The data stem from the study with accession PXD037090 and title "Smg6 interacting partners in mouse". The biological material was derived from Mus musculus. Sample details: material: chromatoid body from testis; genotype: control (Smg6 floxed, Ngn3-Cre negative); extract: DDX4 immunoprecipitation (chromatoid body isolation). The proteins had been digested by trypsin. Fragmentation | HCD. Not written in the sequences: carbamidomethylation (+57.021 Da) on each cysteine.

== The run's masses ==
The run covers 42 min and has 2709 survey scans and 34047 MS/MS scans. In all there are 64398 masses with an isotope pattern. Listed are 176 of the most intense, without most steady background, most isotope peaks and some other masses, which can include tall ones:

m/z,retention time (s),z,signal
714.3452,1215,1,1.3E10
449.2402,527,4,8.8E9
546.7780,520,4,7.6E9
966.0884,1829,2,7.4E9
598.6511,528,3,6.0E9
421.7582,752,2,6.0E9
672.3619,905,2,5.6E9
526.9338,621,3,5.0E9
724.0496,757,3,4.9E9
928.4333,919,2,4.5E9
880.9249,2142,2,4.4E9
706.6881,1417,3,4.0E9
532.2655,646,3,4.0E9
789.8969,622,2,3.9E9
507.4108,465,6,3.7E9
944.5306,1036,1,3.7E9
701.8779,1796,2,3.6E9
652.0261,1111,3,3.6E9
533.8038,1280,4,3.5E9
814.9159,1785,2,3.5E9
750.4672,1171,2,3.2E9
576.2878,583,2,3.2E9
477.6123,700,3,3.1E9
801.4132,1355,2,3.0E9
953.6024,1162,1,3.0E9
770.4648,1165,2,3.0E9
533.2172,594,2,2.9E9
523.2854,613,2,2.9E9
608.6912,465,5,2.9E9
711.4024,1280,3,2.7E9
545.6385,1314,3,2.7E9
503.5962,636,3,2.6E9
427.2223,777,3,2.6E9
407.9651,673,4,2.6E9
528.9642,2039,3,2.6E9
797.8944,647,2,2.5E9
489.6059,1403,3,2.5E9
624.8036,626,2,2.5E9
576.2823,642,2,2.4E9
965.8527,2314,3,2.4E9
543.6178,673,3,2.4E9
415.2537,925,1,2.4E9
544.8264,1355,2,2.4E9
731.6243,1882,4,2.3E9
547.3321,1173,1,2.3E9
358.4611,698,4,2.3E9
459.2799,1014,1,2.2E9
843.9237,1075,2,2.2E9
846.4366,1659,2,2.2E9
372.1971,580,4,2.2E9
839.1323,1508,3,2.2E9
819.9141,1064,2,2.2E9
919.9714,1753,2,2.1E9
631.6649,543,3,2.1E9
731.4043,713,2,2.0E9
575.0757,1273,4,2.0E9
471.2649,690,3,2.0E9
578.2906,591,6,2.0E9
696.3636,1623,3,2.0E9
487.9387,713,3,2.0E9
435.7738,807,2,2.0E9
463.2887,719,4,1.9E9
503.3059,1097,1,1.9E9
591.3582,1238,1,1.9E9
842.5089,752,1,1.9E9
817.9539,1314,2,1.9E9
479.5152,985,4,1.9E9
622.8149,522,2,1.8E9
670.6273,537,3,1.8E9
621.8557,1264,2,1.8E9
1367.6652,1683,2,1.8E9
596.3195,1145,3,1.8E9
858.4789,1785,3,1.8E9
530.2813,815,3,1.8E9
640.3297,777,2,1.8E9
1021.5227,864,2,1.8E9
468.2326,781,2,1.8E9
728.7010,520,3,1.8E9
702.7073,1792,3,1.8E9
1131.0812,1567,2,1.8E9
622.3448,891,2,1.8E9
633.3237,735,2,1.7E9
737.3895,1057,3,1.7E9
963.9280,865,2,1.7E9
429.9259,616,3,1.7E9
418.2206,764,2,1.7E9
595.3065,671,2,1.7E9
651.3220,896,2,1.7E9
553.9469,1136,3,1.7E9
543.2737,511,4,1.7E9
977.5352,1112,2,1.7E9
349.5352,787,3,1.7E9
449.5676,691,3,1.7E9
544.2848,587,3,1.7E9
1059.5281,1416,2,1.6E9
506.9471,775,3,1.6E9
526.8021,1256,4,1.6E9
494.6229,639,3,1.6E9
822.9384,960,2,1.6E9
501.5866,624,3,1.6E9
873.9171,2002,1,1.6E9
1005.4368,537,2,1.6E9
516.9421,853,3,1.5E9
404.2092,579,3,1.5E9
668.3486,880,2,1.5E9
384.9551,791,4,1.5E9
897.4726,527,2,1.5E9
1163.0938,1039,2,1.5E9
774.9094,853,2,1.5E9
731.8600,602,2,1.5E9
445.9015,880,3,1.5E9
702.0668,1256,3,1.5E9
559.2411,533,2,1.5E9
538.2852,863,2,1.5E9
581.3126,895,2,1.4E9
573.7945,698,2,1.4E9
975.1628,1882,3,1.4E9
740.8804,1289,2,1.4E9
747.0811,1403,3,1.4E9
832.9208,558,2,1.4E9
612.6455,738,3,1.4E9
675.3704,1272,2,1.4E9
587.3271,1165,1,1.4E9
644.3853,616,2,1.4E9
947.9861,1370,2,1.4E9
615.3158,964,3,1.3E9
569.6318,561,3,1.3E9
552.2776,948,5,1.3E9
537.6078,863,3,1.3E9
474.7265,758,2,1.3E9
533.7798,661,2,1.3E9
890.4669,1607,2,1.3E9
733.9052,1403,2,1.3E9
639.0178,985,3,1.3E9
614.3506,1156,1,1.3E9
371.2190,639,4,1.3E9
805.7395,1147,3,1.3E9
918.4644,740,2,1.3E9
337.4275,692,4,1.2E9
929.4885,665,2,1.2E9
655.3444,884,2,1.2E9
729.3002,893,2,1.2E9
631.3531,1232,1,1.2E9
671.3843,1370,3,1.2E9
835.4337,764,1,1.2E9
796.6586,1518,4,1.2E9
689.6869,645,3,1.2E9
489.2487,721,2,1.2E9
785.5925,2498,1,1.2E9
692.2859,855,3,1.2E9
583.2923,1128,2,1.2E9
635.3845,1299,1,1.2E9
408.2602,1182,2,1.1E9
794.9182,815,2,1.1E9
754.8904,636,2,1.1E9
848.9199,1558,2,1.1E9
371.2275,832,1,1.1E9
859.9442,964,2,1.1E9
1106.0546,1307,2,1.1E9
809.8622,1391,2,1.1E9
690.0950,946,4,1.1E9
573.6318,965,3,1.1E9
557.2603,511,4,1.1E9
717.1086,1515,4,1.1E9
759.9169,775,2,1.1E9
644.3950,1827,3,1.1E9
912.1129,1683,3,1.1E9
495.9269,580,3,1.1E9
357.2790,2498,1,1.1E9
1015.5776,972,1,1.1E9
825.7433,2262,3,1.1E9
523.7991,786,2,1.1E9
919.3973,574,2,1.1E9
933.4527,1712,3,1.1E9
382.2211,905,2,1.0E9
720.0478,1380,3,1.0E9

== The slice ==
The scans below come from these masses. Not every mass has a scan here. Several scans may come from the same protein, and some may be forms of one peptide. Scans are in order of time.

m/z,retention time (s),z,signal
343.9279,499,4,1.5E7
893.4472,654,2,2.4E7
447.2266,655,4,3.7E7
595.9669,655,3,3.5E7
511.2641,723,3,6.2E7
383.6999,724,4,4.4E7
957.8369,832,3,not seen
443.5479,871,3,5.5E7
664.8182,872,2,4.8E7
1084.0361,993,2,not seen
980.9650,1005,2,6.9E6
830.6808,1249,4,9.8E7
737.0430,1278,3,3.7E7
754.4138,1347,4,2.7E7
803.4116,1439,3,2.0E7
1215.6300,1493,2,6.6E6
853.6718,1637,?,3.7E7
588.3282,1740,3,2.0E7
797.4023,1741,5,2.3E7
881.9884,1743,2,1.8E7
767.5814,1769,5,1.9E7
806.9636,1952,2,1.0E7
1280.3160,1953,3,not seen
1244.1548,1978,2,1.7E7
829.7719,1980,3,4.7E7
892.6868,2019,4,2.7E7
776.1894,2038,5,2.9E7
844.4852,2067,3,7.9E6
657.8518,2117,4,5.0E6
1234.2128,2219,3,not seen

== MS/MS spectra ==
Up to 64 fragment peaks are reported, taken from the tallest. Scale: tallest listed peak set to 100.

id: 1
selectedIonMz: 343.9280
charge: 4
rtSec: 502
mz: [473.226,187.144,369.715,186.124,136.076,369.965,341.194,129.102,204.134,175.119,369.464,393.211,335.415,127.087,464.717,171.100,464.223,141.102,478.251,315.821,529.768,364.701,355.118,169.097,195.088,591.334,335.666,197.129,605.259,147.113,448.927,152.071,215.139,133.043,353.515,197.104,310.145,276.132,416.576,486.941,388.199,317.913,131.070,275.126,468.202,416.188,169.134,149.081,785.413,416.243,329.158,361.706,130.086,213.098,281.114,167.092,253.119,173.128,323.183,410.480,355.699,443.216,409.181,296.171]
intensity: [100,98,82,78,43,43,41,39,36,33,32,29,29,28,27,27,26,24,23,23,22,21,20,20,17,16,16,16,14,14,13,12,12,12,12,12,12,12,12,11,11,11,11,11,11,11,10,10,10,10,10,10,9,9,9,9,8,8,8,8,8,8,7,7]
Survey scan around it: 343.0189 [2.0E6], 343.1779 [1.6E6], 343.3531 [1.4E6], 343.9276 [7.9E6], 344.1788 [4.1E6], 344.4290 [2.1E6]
Matched peaks: y_1 147.113; y_2 204.134; y_3 341.194; y_3++ 171.100; y_4 478.251; y_5 591.334; y_5++ 296.171; y_6++ 364.701; y_7 785.413; y_7++ 393.211; y_8++ 473.226; y_8+++ 315.821; y_9++ 529.768; y_9+++ 353.515; y_1-H2O 129.102; y_1-NH3 130.086; y_3-H2O 323.183; y_8-NH3++ 464.717; a_2 186.124; int. CGH 355.118; int. LCGH 468.202; imm(C(cam)) 133.043
Likeliest peptide: NVTLCGHLHHGK
Conf.: firm

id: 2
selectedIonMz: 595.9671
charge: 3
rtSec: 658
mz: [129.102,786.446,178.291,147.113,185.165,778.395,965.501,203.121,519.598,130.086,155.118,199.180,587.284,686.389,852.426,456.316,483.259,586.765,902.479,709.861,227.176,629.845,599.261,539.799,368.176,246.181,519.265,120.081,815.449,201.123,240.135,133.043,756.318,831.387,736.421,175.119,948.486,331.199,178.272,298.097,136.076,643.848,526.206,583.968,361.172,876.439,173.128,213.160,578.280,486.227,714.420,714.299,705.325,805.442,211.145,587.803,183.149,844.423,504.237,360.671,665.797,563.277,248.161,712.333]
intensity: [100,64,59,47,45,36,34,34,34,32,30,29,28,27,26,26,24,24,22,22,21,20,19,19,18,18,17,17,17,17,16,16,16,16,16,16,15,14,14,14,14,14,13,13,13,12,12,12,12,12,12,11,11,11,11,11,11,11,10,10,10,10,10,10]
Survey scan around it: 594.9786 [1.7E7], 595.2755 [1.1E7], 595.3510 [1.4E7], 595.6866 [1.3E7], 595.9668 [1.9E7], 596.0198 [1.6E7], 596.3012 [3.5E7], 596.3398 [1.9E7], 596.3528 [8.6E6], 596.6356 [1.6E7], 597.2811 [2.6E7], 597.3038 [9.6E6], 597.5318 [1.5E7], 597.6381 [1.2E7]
Matched peaks: y_1 147.113; y_2 246.181; y_4 456.316; y_7 815.449; y_8 902.479; y_11++ 629.845; y_12++ 709.861; y_13++ 778.395; y_13+++ 519.265; b_3 368.176; b_6 756.318; b_8++ 486.227; b_11++ 665.797; y_1-H2O 129.102; y_1-NH3 130.086; b_12-H2O++ 705.325; a_2 203.121; int. HCLD 526.206; imm(C(cam)) 133.043
Likeliest peptide: VMHCLDKSTEEPIVK
Conf.: firm

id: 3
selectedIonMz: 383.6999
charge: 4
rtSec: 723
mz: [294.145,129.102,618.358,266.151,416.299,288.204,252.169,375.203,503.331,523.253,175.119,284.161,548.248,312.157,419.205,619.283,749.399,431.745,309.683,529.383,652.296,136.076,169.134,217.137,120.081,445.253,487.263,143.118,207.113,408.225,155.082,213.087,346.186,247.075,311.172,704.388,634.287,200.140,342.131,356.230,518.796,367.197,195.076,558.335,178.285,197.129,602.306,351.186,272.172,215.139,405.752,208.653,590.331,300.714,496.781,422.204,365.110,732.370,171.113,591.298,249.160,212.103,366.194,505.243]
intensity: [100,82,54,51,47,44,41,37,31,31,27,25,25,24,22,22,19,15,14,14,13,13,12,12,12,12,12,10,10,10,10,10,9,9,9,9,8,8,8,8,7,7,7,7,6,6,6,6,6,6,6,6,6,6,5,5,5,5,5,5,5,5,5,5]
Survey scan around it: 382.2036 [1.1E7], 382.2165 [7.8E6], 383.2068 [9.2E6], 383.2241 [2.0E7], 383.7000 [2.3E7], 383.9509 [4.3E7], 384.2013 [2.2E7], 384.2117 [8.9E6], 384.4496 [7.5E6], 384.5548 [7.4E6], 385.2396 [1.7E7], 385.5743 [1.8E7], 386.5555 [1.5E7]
Matched peaks: y_1 175.119; y_2 288.204; y_3 416.299; y_3++ 208.653; y_4 503.331; y_4++ 252.169; y_5 618.358; y_5++ 309.683; y_6 749.399; y_6++ 375.203; y_7++ 431.745; y_10++ 602.306; y_3-NH3++ 200.140; y_6-NH3 732.370; y_6-H2O++ 366.194; y_8-H2O++ 487.263; b_3-H2O 311.172; b_3-NH3 312.157; b_4-H2O 408.225; b_5-H2O 523.253; b_6-H2O 652.296; int. PD 213.087; int. MD 247.075; int. PDE 342.131
Likeliest peptide: EAKPDELMDSKLR
Conf.: firm
Probably co-isolated: RFDEAIKLR, charge 3, m/z 383.22; its peaks: b_3 419.205; y_4 529.383; b_4 548.248; b_5 619.283

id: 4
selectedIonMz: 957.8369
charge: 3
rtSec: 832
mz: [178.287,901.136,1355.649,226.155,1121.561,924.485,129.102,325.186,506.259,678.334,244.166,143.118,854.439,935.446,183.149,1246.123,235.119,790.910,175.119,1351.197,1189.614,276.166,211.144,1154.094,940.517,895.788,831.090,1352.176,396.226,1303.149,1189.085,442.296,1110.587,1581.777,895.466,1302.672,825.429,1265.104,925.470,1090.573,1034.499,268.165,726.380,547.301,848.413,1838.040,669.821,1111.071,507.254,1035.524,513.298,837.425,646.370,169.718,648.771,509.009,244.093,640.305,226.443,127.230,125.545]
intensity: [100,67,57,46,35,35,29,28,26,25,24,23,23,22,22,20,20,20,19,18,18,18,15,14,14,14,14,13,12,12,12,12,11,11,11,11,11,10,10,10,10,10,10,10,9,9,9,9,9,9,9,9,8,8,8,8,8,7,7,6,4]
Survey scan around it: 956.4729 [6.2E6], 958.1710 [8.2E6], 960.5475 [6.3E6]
Matched peaks: y_1 175.119; y_2 276.166; y_4 506.259; y_7 848.413; y_8 935.446; y_9 1034.499; y_10 1121.561; y_12 1355.649; y_12++ 678.334; y_14++ 790.910; y_17++ 924.485; y_23++ 1246.123; y_24++ 1302.672; y_25++ 1351.197; y_25+++ 901.136; b_3 268.165; y_12-NH3++ 669.821; a_2 143.118; int. PLN 325.186; int. PLNA 396.226; int. PKPHS 547.301; int. PKPHSV 646.370
Likeliest peptide: AVPLNASKQDGPLPKPHSVSLNDTETR
Conf.: firm

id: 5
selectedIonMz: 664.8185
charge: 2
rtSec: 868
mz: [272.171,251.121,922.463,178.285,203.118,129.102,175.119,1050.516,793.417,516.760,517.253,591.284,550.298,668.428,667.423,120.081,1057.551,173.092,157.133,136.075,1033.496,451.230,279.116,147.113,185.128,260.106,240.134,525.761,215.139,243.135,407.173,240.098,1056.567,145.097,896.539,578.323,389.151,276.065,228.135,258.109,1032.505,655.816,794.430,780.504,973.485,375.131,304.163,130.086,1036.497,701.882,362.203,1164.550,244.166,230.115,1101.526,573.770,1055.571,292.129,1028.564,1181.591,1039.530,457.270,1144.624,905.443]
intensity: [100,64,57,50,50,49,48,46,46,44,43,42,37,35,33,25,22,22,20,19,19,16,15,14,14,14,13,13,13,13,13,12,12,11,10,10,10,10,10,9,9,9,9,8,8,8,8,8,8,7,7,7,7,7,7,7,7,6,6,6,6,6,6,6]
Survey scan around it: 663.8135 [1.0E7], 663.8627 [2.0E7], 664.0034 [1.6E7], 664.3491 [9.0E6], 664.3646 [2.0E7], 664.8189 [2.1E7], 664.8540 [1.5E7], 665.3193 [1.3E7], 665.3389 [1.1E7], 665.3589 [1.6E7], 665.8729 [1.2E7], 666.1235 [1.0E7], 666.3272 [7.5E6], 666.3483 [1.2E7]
Matched peaks: y_1 175.119; y_2 304.163; y_3 451.230; y_4 550.298; y_6 793.417; y_7 922.463; y_8 1050.516; y_8++ 525.761; y_9++ 591.284; b_2 279.116; b_3 407.173; y_7-NH3 905.443; y_8-H2O 1032.505; y_8-NH3 1033.496; y_8-H2O++ 516.760; y_8-NH3++ 517.253; a_2 251.121; precursor-H2O++ 655.816; int. QE-CO 230.115; int. QE-H2O 240.098; int. QE 258.109; int. MQ 260.106; int. MQE 389.151; imm(F) 120.081
Likeliest peptide: FMQEKDVFER
Conf.: firm

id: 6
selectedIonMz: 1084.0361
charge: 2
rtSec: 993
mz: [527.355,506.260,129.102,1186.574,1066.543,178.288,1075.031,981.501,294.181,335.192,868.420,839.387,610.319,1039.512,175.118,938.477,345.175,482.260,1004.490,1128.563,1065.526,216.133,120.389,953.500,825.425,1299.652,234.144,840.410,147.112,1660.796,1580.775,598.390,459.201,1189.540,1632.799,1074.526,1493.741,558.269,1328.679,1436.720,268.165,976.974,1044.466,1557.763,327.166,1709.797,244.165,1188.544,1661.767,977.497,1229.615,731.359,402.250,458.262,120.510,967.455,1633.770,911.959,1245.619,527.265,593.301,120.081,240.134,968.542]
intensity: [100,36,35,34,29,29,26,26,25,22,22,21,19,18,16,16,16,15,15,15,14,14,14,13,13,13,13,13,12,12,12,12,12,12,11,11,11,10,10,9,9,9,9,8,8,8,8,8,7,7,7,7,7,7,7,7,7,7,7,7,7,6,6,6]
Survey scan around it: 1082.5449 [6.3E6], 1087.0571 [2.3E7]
Matched peaks: y_1 147.112; y_2 234.144; y_3 335.192; y_4 482.260; y_5 610.319; y_7 839.387; y_9 1039.512; y_10 1186.574; y_11 1299.652; y_12 1436.720; y_13 1493.741; y_14 1580.775; y_15 1709.797; y_16++ 911.959; b_2 216.133; b_3 345.175; b_4 458.262; b_7 731.359; b_8 868.420; b_9 981.501; b_10 1128.563; b_11 1229.615; b_12 1328.679; b_14 1557.763; b_17++ 967.455; y_1-H2O 129.102; y_5-NH3 593.301; b_3-H2O 327.166; a_9 953.500; precursor-H2O++ 1075.031; imm(F) 120.081
Likeliest peptide: SKEIESGHIFTVNDQFTSK
Conf.: firm

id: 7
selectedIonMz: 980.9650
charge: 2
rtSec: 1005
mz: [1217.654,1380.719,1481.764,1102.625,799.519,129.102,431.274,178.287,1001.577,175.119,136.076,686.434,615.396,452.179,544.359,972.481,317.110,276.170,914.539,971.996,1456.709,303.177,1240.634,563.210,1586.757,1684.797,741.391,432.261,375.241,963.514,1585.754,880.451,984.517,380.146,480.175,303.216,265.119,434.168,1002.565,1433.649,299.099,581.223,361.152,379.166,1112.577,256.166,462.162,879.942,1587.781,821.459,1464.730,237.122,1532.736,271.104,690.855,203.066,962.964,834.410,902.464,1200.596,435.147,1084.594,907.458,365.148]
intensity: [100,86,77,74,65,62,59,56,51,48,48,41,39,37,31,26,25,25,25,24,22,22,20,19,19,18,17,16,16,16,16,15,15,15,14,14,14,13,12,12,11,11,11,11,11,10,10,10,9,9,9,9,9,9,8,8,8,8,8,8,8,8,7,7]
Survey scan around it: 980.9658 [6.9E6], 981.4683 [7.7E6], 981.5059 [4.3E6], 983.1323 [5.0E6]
Matched peaks: y_1 175.119; y_2 303.177; y_3 431.274; y_4 544.359; y_5 615.396; y_6 686.434; y_7 799.519; y_8 914.539; y_9 1001.577; y_10 1102.625; y_11 1217.654; y_12 1380.719; y_12++ 690.855; y_13 1481.764; y_13++ 741.391; y_16++ 879.942; b_2 203.066; b_4 317.110; b_5 480.175; b_6 581.223; y_13-NH3 1464.730; b_4-H2O 299.099; b_5-H2O 462.162; b_6-H2O 563.210; a_5 452.179; int. YT-CO 237.122; int. LAA 256.166; int. YT 265.119; int. TYD 380.146; imm(Y) 136.076; y_16++ isotope 880.451
Likeliest peptide: SDGGYTYDTSDLAAIKQR
Conf.: firm

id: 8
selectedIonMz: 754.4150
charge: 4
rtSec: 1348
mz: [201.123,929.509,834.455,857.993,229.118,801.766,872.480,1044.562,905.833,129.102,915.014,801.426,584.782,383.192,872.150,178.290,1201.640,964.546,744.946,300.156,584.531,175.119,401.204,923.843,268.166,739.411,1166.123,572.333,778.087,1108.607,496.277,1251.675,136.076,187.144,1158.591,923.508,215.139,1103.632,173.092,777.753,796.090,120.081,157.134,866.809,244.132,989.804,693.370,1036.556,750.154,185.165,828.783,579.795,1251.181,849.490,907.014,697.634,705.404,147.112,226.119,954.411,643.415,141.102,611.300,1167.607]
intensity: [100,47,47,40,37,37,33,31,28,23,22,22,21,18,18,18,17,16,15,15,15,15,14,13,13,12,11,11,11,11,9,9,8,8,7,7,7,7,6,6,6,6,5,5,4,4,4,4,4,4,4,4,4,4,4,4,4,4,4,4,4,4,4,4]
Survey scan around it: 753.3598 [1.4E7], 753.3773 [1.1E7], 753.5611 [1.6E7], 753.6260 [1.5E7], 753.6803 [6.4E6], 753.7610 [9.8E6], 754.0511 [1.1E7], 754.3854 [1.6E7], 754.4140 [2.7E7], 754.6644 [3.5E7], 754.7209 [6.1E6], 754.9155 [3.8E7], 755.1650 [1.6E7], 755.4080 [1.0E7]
Matched peaks: y_1 175.119; y_5 643.415; y_9 1103.632; y_12++ 744.946; y_14++ 857.993; y_14+++ 572.333; y_15++ 915.014; y_16++ 964.546; y_17++ 1044.562; y_18++ 1108.607; y_18+++ 739.411; y_19++ 1166.123; y_19+++ 777.753; y_20++ 1201.640; y_20+++ 801.426; y_21++ 1251.181; y_21+++ 834.455; y_22+++ 872.150; y_23+++ 905.833; y_24+++ 929.509; b_2 229.118; b_3 300.156; b_4 401.204; b_23+++ 866.809; y_14-NH3++ 849.490; b_4-H2O 383.192; b_5-H2O 496.277; a_2 201.123; precursor-NH3++++ 750.154; int. AT 173.092; int. TI-CO 187.144; int. TI 215.139; imm(Y) 136.076; y_19+++ isotope 778.087; y_20+++ isotope 801.766; y_22+++ isotope 872.480; y_21++ isotope 1251.675
Likeliest peptide: DIATIVADKCVNPETKRPYTVILIER
Conf.: firm

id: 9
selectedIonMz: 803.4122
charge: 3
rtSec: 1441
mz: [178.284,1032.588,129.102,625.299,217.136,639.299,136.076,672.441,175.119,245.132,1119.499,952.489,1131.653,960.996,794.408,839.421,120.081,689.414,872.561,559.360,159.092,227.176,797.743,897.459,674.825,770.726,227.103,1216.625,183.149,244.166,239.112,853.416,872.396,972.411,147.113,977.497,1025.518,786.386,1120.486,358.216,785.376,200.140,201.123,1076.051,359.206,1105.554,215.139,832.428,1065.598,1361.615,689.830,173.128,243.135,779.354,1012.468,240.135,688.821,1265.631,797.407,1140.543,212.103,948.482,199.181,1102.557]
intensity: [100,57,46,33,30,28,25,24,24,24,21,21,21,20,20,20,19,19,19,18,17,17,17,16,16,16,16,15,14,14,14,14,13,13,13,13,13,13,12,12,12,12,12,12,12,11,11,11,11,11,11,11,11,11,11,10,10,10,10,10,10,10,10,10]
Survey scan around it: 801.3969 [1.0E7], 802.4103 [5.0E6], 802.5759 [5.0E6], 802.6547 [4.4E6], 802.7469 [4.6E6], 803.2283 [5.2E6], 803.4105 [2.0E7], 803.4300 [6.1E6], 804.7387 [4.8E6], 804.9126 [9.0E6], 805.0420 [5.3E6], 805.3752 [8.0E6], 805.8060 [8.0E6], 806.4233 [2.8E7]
Matched peaks: y_1 175.119; y_5 559.360; y_6 672.441; y_8 872.561; y_9 1032.588; y_10 1131.653; y_14++ 832.428; y_16++ 960.996; y_17++ 1025.518; y_18++ 1076.051; b_11++ 639.299; b_12++ 688.821; y_16-NH3++ 952.489; b_3-H2O 240.135; a_2 129.102; precursor-H2O+++ 797.407; precursor-NH3+++ 797.743
Likeliest peptide: VGTTEKEHEEHVCSILASLLR
Conf.: firm

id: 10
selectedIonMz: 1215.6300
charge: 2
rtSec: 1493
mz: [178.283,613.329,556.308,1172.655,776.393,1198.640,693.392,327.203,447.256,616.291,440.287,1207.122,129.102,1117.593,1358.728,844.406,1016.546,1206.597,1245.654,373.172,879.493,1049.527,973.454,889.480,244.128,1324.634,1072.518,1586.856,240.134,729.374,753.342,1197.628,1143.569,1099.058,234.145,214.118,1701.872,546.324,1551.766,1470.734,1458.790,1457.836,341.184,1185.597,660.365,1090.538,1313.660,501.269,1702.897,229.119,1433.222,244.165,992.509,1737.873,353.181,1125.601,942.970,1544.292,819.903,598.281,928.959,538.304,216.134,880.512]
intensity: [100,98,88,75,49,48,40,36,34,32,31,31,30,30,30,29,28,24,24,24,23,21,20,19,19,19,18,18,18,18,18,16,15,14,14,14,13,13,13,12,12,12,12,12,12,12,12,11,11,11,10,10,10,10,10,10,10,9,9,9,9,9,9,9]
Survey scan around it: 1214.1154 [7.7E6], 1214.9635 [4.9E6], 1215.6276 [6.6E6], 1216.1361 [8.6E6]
Matched peaks: y_2 234.145; y_4 447.256; y_5 546.324; y_6 693.392; y_8 879.493; y_9 1016.546; y_10 1117.593; y_11 1245.654; y_12 1358.728; y_14 1586.856; y_15 1701.872; b_3 244.128; b_4 373.172; b_5 501.269; b_6 616.291; b_7 729.374; b_8 844.406; b_9 973.454; b_10 1072.518; b_11 1185.597; b_12 1313.660; b_14 1551.766; b_14++ 776.393; b_15++ 819.903; b_16 1737.873; b_17++ 942.970; b_18++ 992.509; b_19++ 1049.527; b_20++ 1099.058; y_1-H2O 129.102; b_6-H2O 598.281; b_20-NH3++ 1090.538; a_3 216.134; precursor-NH3++ 1207.122; int. VN 214.118; int. VE 229.119
Likeliest peptide: SGVEKDLDEVLQTHSVFVNVSK
Conf.: firm

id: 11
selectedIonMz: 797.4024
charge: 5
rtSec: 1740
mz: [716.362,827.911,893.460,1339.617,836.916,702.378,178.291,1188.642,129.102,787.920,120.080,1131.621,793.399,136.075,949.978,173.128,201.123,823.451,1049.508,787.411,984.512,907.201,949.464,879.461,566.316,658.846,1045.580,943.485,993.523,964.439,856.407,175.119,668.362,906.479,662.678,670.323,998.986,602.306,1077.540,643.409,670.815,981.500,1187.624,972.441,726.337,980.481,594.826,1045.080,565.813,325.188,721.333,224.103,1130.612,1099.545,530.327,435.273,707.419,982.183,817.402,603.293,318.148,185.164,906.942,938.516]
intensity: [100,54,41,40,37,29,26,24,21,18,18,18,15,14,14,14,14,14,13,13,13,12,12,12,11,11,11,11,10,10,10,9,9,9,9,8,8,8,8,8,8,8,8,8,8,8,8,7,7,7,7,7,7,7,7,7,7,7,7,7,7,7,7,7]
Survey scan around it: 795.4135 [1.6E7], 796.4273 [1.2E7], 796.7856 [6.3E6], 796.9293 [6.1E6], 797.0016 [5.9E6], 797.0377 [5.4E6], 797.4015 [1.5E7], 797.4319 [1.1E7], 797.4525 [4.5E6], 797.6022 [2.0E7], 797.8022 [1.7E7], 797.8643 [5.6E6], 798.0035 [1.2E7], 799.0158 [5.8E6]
Matched peaks: y_6 702.378; y_7 817.402; y_8 980.481; y_11 1339.617; y_11++ 670.323; y_14++ 856.407; y_16++ 949.464; y_17++ 998.986; y_18++ 1049.508; b_10++ 602.306; b_11++ 658.846; b_12++ 716.362; b_14++ 793.399; b_15++ 836.916; b_16++ 893.460; b_18++ 993.523; b_18+++ 662.678; y_1-H2O 129.102; b_15-H2O++ 827.911; b_18-H2O++ 984.512; int. SI-CO 173.128; int. SI 201.123; int. SVM 318.148; imm(F) 120.080; imm(Y) 136.075
Likeliest peptide: RYCVRPNSGIIDPGSIVTVSVMLQPFDYDPNEKSK selected as M+1
Conf.: good

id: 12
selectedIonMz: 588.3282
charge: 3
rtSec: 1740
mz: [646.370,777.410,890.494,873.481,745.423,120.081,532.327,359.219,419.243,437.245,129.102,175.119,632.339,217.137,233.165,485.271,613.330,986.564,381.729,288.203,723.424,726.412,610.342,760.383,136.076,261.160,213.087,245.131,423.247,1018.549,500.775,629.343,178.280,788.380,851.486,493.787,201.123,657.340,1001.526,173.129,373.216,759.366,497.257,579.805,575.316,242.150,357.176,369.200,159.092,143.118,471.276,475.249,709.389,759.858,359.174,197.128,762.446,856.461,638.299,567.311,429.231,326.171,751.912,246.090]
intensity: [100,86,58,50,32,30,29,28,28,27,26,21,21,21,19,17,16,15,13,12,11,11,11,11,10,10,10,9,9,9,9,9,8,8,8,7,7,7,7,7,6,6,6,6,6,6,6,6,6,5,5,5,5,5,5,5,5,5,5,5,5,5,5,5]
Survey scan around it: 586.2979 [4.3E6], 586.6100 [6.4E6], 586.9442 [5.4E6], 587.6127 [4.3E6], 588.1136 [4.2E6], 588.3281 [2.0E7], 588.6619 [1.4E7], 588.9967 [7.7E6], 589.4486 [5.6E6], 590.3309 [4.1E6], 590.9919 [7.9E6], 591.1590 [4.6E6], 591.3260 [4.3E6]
Matched peaks: y_1 175.119; y_2 288.203; y_3 419.243; y_4 532.327; y_5 646.370; y_6 777.410; y_7 890.494; y_8 1018.549; y_13++ 751.912; b_2 261.160; b_5 575.316; b_6 632.339; b_7 745.423; b_7++ 373.216; b_8 873.481; b_8++ 437.245; b_9 986.564; b_9++ 493.787; y_5-NH3 629.343; y_6-NH3 760.383; y_8-NH3 1001.526; b_8-NH3 856.461; b_9-NH3++ 485.271; a_2 233.165; int. LM-CO 217.137; int. LQ 242.150; int. LM 245.131; int. MN 246.090; int. GEGL 357.176; int. LMN 359.174; imm(F) 120.081
Likeliest peptide: FLKGEGLQLMNLMLR
Conf.: firm

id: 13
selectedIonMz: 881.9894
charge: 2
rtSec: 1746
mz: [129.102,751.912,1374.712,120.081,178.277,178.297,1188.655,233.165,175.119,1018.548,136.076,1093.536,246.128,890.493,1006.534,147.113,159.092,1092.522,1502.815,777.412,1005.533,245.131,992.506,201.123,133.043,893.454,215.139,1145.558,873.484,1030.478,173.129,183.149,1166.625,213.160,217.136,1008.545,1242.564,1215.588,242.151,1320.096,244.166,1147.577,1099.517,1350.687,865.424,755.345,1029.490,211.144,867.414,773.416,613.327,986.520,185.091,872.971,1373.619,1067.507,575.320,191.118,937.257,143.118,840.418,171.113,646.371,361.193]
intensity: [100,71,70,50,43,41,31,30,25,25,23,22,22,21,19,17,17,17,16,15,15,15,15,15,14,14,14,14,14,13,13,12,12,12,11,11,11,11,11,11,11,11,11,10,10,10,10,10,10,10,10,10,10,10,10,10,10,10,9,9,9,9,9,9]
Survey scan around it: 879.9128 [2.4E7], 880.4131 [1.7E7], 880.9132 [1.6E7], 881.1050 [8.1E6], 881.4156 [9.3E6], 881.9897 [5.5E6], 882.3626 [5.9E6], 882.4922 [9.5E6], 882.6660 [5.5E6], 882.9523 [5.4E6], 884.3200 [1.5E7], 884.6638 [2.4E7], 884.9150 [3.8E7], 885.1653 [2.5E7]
Same neutral mass as scan 12, at another charge and at about the same time. The peaks in common include scan 12's b_5, b_8, y_1, y_5, y_6, y_7, y_8 and y_13++.
Matched peaks: y_1 175.119; y_5 646.371; y_6 777.412; y_7 890.493; y_8 1018.548; y_10 1188.655; y_12 1374.712; y_13 1502.815; y_13++ 751.912; b_5 575.320; b_8 873.484; a_2 233.165; imm(F) 120.081
Likeliest peptide: FLKGEGLQLMNLMLR
Conf.: firm

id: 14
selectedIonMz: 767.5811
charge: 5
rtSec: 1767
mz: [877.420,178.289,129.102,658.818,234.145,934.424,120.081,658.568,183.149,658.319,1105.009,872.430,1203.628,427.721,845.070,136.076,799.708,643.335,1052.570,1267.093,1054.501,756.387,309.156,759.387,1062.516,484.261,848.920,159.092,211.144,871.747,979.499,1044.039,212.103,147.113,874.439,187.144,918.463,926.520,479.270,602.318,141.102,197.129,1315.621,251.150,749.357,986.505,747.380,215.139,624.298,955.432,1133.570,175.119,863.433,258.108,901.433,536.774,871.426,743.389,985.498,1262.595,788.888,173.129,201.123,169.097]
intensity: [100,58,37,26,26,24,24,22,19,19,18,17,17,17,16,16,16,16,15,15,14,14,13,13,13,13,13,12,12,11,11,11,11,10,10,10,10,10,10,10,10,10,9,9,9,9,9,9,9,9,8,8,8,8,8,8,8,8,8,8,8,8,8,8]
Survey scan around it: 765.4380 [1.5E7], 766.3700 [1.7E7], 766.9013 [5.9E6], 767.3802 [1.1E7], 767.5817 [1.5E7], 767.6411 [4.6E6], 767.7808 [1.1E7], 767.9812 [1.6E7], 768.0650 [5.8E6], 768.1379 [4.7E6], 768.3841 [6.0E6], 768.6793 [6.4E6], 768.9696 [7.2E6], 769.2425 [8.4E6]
Matched peaks: y_1 147.113; y_2 234.145; y_8 934.424; y_9 1062.516; y_10 1133.570; y_11 1262.595; y_13++ 788.888; y_19++ 1105.009; y_22++ 1267.093; y_22+++ 845.070; y_23++ 1315.621; y_23+++ 877.420; b_5 643.335; b_7 872.430; b_10 1203.628; b_10++ 602.318; b_13++ 756.387; b_17++ 979.499; y_1-H2O 129.102; b_7-H2O++ 427.721; b_8-H2O++ 484.261; b_13-H2O++ 747.380; int. AP-CO 141.102; int. AP 169.097; int. IS-CO 173.129; int. TI-CO 187.144; int. TI-H2O 197.129; int. IS 201.123; int. PN 212.103; int. TI 215.139; int. PPN 309.156; int. PPNISD 624.298; imm(F) 120.081; imm(W) 159.092
Likeliest peptide: HKFMVQTIFAPPNISDMEAVWKEAKPDELMDSK selected as M+1
Conf.: good

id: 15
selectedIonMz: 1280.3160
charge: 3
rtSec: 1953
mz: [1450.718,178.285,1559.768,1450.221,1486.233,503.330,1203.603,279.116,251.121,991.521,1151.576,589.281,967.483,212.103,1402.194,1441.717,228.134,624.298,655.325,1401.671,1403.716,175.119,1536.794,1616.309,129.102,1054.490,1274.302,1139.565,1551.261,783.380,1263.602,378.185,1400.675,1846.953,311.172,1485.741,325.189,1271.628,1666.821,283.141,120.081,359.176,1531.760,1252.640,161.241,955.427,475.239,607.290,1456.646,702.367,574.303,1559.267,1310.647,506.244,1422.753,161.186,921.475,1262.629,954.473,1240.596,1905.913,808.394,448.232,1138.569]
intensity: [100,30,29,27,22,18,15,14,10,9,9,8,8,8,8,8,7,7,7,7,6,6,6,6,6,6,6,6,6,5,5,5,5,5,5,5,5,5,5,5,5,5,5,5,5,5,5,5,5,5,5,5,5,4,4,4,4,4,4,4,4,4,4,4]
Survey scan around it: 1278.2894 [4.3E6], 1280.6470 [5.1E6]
Matched peaks: y_1 175.119; y_4 503.330; y_8 991.521; y_10 1203.603; y_19++ 1138.569; y_24++ 1402.194; y_25++ 1450.718; y_26++ 1486.233; y_27++ 1559.768; y_28++ 1616.309; y_29++ 1666.821; b_2 279.116; b_3 378.185; b_4 506.244; b_5 607.290; y_25-H2O++ 1441.717; y_27-NH3++ 1551.261; b_5-H2O 589.281; b_6-H2O 702.367; a_2 251.121; precursor-NH3+++ 1274.302; int. VQ 228.134; int. MVQ 359.176; imm(F) 120.081
Likeliest peptide: FMVQTIFAPPN(deam)ISDMEAVWKEAKPDELMDSKLR selected as M+1
Conf.: good
Not ruled out: FMVQTIFAPPNISDMEAVWKEAKPDELMDSKLR selected as M+2 - speculative

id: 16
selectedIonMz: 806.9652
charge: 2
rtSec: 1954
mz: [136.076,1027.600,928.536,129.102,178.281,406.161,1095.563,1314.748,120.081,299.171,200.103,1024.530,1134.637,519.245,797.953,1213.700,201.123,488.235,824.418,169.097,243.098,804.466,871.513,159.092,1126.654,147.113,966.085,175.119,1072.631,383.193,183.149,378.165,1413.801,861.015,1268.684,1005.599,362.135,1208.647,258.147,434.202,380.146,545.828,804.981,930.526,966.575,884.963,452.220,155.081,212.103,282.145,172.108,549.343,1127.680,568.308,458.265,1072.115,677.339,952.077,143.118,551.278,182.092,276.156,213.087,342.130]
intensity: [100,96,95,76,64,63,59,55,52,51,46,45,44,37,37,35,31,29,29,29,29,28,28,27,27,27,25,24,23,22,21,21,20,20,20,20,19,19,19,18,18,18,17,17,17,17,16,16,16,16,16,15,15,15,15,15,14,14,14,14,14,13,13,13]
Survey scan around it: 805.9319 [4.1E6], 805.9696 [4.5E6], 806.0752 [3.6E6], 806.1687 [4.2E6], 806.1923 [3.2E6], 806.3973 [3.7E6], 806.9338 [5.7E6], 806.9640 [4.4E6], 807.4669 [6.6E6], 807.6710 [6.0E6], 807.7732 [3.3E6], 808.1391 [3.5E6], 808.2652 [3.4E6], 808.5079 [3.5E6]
Matched peaks: y_1 175.119; y_7 871.513; y_8 928.536; y_9 1027.600; y_10 1126.654; y_11 1213.700; y_12 1314.748; y_13 1413.801; b_2 200.103; b_3 299.171; b_2-H2O 182.092; b_3-NH3 282.145; b_4-NH3 383.193; b_6-H2O 568.308; a_2 172.108; precursor-H2O++ 797.953; imm(W) 159.092
Likeliest peptide: QAVTSVVGGWLLNLR
Conf.: firm

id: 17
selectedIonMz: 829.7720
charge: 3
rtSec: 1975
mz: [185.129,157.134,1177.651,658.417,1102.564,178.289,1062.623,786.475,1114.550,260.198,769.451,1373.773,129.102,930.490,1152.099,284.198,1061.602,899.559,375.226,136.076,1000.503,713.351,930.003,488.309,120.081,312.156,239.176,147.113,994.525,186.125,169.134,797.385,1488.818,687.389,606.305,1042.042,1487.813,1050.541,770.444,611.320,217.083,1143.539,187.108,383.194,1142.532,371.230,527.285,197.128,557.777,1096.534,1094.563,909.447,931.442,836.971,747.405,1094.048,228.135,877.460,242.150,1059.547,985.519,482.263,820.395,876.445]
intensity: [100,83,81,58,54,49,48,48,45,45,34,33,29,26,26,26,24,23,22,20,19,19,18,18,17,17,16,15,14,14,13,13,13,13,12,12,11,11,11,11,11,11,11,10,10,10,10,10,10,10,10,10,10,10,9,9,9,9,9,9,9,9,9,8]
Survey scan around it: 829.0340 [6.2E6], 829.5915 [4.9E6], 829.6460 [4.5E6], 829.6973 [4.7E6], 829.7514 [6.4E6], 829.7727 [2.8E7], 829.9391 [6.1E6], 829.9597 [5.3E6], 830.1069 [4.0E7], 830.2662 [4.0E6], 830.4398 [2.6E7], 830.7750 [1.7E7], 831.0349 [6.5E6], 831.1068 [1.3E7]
Matched peaks: y_1 147.113; y_2 260.198; y_3 375.226; y_4 488.309; y_6 658.417; y_7 786.475; y_8 899.559; y_9 1062.623; y_10 1177.651; y_12 1373.773; y_12++ 687.389; y_13 1487.813; y_15++ 836.971; y_17++ 930.003; y_18++ 994.525; y_20++ 1102.564; y_21++ 1152.099; b_2 185.129; b_3 284.198; b_4 371.230; b_10 1000.503; b_11 1114.550; b_11++ 557.777; b_12++ 606.305; b_14++ 713.351; y_1-H2O 129.102; y_7-NH3 769.451; y_18-H2O++ 985.519; y_19-NH3++ 1050.541; y_20-NH3++ 1094.048; b_5-H2O 482.263; b_11-H2O 1096.534; a_2 157.134; int. PV-CO 169.134; int. GK 186.125; int. VS 187.108; int. PV 197.128; int. SE 217.083; int. IQ 242.150; int. PVD 312.156; imm(Y) 136.076; y_13 isotope 1488.818
Likeliest peptide: ALVSEEGEGKNPVDYIQGLLDLK
Conf.: firm

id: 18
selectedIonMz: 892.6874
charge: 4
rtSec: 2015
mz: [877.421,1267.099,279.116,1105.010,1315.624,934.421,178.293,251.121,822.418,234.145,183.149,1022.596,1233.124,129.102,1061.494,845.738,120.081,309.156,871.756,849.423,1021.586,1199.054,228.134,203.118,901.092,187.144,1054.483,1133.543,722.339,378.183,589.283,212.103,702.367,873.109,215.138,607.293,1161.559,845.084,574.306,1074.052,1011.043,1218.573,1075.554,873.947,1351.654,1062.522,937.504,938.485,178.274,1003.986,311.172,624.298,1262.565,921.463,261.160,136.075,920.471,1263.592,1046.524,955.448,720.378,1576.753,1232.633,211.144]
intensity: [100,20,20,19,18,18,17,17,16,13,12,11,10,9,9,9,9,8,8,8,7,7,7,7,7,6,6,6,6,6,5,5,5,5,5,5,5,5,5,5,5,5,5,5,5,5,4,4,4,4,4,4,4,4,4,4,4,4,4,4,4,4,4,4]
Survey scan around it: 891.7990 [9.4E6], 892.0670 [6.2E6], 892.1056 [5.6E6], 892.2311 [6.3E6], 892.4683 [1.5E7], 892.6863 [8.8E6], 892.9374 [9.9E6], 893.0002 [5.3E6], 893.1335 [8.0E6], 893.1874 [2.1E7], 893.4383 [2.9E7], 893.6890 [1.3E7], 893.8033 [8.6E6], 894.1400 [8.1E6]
Matched peaks: y_2 234.145; y_6 722.339; y_8 934.421; y_9 1062.522; y_10 1133.543; y_13 1576.753; y_15++ 873.947; y_17++ 1003.986; y_18++ 1061.494; y_19++ 1105.010; y_20++ 1161.559; y_21++ 1218.573; y_22++ 1267.099; y_22+++ 845.084; y_23++ 1315.624; y_23+++ 877.421; y_24+++ 901.092; b_2 279.116; b_3 378.183; b_5 607.293; b_6 720.378; b_8 938.485; y_1-H2O 129.102; b_5-H2O 589.283; b_6-H2O 702.367; b_7-H2O 849.423; b_8-H2O 920.471; b_8-NH3 921.463; a_2 251.121; int. TI-CO 187.144; int. PN 212.103; int. TI 215.138; int. VQ 228.134; int. IF 261.160; int. PPN 309.156; int. PPNISD 624.298; imm(F) 120.081
Likeliest peptide: FMVQTIFAPPNISDMEAVWKEAKPDELMDSK
Conf.: firm

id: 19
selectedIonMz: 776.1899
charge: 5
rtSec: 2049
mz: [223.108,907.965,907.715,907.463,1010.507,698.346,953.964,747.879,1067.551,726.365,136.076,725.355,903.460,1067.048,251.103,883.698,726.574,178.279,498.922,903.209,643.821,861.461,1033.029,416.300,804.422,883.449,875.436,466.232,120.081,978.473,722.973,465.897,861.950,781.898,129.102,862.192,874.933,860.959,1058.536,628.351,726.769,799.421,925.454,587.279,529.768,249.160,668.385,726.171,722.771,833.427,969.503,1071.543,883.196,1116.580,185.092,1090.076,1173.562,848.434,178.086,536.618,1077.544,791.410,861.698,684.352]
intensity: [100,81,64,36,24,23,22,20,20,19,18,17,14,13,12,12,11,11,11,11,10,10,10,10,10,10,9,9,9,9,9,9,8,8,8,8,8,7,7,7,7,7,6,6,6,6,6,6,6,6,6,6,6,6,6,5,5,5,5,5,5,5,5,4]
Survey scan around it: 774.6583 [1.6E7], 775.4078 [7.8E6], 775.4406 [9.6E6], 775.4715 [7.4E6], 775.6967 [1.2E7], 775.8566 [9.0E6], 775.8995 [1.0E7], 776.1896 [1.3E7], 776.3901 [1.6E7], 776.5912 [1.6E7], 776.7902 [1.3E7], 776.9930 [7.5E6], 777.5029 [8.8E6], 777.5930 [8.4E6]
Matched peaks: y_3 416.300; y_5 668.385; y_6 799.421; y_8 1058.536; y_8++ 529.768; y_9 1173.562; y_9++ 587.279; y_10++ 643.821; y_11++ 725.355; y_12++ 781.898; y_14++ 874.933; y_15++ 925.454; y_16++ 953.964; y_17++ 1010.507; y_18++ 1067.048; y_19++ 1116.580; y_21+++ 833.427; y_32^5 726.171; b_2 251.103; y_1-H2O 129.102; a_2 223.108; imm(Y) 136.076; y_14++ isotope 875.436; y_18++ isotope 1067.551
Likeliest peptide: SYPSLTTKVEESGEHVILGTGELYLDCVMHDLRK
Conf.: good

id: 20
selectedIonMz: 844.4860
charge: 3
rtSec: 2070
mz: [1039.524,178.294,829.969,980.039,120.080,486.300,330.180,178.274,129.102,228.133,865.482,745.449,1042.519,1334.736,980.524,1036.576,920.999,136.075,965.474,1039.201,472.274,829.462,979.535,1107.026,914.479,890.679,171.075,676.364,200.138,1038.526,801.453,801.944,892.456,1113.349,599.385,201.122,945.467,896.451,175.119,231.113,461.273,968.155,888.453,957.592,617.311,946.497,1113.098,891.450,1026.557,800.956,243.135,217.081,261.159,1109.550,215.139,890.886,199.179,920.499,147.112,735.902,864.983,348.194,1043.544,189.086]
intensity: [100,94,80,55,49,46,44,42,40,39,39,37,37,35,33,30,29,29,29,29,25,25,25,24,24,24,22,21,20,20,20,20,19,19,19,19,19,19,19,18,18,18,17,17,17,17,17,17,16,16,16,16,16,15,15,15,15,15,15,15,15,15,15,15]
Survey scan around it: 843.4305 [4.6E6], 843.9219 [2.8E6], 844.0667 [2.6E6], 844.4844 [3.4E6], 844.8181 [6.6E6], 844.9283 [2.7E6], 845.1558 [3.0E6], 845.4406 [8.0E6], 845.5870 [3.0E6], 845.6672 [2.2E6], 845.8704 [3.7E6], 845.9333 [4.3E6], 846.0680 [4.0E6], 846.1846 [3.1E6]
Matched peaks: y_1 175.119; y_4 486.300; y_5 599.385; y_15++ 800.956; y_16++ 829.462; y_17++ 864.983; y_19++ 979.535; b_3 348.194; b_4 461.273; y_18-NH3++ 920.499; b_2-H2O 231.113; b_3-H2O 330.180; b_9-NH3 914.479; imm(F) 120.080; y_15++ isotope 801.453; y_18-NH3++ isotope 920.999; y_19++ isotope 980.039
Likeliest peptide: FTVLLTQAGPAVGEALQHVIPTLR
Conf.: good
Probably co-isolated: NLSPVVSNELLEQAFSQFGPVEK, charge 3, m/z 844.77; its peaks: y_1 147.112; b_2 228.133; y_4 472.274; y_6 676.364; y_8 891.450; y_10 1109.550

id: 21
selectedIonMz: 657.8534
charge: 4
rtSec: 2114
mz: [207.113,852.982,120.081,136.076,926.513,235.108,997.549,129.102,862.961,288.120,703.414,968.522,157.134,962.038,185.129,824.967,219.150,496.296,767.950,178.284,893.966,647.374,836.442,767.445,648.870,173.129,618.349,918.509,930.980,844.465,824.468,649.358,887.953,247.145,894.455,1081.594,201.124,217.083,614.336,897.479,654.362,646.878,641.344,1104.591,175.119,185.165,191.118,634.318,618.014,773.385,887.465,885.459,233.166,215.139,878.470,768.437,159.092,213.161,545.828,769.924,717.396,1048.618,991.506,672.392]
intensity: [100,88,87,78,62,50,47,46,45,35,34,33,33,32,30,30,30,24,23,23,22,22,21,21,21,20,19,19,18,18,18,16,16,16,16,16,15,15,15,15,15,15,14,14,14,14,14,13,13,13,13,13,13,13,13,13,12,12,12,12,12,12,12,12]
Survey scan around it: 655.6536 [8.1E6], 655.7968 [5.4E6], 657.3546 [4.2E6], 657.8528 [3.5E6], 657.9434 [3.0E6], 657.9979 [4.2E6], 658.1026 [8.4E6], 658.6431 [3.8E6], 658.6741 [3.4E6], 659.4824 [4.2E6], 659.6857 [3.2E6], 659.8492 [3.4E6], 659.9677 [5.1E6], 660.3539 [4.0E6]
Matched peaks: y_1 175.119; y_10++ 646.878; y_11++ 703.414; y_13++ 767.445; y_14++ 824.468; y_15++ 852.982; y_16++ 926.513; y_16+++ 618.014; y_17++ 962.038; y_18++ 997.549; b_2 235.108; y_15-NH3++ 844.465; a_2 207.113; int. AL-CO 157.134; int. AL 185.129; int. SE 217.083; int. FV-CO 219.150; int. FV 247.145; int. SEA 288.120; imm(F) 120.081; imm(Y) 136.076; y_16+++ isotope 618.349; y_10++ isotope 647.374; y_13++ isotope 767.950; y_14++ isotope 824.967
Likeliest peptide: AYSEALAAFGNGALFVEKFIEKPR
Conf.: good

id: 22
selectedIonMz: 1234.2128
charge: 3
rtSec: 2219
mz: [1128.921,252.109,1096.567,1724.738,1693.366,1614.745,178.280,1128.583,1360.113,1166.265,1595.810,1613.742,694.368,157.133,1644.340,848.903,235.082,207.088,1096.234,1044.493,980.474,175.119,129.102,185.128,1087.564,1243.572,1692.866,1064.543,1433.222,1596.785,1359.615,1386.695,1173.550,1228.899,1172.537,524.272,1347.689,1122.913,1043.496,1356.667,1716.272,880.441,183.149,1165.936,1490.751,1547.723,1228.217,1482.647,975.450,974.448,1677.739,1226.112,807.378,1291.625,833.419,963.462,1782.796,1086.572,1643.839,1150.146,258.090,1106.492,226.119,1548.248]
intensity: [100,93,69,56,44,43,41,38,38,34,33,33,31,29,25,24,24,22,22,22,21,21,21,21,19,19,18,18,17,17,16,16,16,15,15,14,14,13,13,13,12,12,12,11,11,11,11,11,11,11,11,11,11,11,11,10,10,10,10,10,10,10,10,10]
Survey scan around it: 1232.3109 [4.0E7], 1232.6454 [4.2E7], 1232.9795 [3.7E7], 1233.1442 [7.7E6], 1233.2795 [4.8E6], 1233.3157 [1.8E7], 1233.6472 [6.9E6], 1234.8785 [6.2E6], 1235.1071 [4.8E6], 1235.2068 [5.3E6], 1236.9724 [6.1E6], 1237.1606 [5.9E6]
Matched peaks: y_1 175.119; y_14++ 848.903; y_29++ 1724.738; b_2 252.109; y_8-NH3 975.450; y_9-H2O 1087.564; y_29-NH3++ 1716.272; b_2-NH3 235.082; precursor-NH3+++ 1228.217
Likeliest peptide: HNPSTAEEQEMMENLFDALCSCLMLSSNRER selected as M+1
Conf.: tentative

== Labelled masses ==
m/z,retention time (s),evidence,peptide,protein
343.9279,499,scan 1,NVTLCGHLHHGK,Eftud2
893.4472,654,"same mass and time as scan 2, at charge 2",VMHCLDKSTEEPIVK,Cul3
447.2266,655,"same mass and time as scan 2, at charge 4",VMHCLDKSTEEPIVK,Cul3
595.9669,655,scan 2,VMHCLDKSTEEPIVK,Cul3
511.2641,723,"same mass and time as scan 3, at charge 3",EAKPDELMDSKLR,Vapa
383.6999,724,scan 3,EAKPDELMDSKLR,Vapa
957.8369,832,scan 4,AVPLNASKQDGPLPKPHSVSLNDTETR,Vapa
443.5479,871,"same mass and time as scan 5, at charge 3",FMQEKDVFER,Cul3
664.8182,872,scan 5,FMQEKDVFER,Cul3
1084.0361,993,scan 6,SKEIESGHIFTVNDQFTSK,Cul3
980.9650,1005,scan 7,SDGGYTYDTSDLAAIKQR,Rars1
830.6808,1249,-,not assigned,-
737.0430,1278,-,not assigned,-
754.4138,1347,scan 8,DIATIVADKCVNPETKRPYTVILIER,Sbds
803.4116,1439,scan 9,VGTTEKEHEEHVCSILASLLR,Ctnnbl1
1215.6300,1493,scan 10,SGVEKDLDEVLQTHSVFVNVSK,Sbds
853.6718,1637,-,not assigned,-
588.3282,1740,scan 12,FLKGEGLQLMNLMLR,Ctnnbl1
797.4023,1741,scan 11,RYCVRPNSGIIDPGSIVTVSVMLQPFDYDPNEKSK selected as M+1,Vapa
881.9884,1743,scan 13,FLKGEGLQLMNLMLR,Ctnnbl1
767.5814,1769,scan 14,HKFMVQTIFAPPNISDMEAVWKEAKPDELMDSK selected as M+1,Vapa
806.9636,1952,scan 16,QAVTSVVGGWLLNLR,Dnaaf5
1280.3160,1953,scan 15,FMVQTIFAPPN(deam)ISDMEAVWKEAKPDELMDSKLR selected as M+1,Vapa
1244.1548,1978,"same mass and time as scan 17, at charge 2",ALVSEEGEGKNPVDYIQGLLDLK,Cul3
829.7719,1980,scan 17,ALVSEEGEGKNPVDYIQGLLDLK,Cul3
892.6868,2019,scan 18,FMVQTIFAPPNISDMEAVWKEAKPDELMDSK,Vapa
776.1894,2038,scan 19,SYPSLTTKVEESGEHVILGTGELYLDCVMHDLRK,Eftud2
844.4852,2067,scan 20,FTVLLTQAGPAVGEALQHVIPTLR,Dnaaf5
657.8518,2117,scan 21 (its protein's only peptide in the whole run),AYSEALAAFGNGALFVEKFIEKPR,Pcx (rests on one peptide)
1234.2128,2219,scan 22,HNPSTAEEQEMMENLFDALCSCLMLSSNRER selected as M+1 (uncertain),"Ctnnbl1, if the peptide is right"

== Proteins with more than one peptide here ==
- Scans 1 and 19: 2 peptides of 116 kDa U5 small nuclear ribonucleoprotein component (Eftud2, O08810). These scans cover residues 130-141 and 612-645 of its 971 residues.
- Scans 2, 5, 6 and 17: 4 peptides of Cullin-3 (Cul3, Q9JLV5). These scans cover residues 248-262, 327-349, 421-430 and 650-668 of its 768 residues.
- Scans 3, 4, 11, 14, 15 and 18: 6 peptides of Vesicle-associated membrane protein-associated protein A (Vapa, Q9WV55). These scans cover residues 58-127 and 147-173 of its 249 residues.
- Scans 8 and 10: 2 peptides of Ribosome maturation protein SBDS (Sbds, P70122). These scans cover residues 41-62 and 110-135 of its 250 residues.
- Scans 9, 12 and 13: 2 peptides of Beta-catenin-like protein 1 (Ctnnbl1, Q9CWL8). These scans cover residues 330-344 and 396-416 of its 563 residues. Scan 22 may belong here too.
- Scans 16 and 20: 2 peptides of Dynein axonemal assembly factor 5 (Dnaaf5, B9EJR8). These scans cover residues 261-275 and 585-608 of its 853 residues.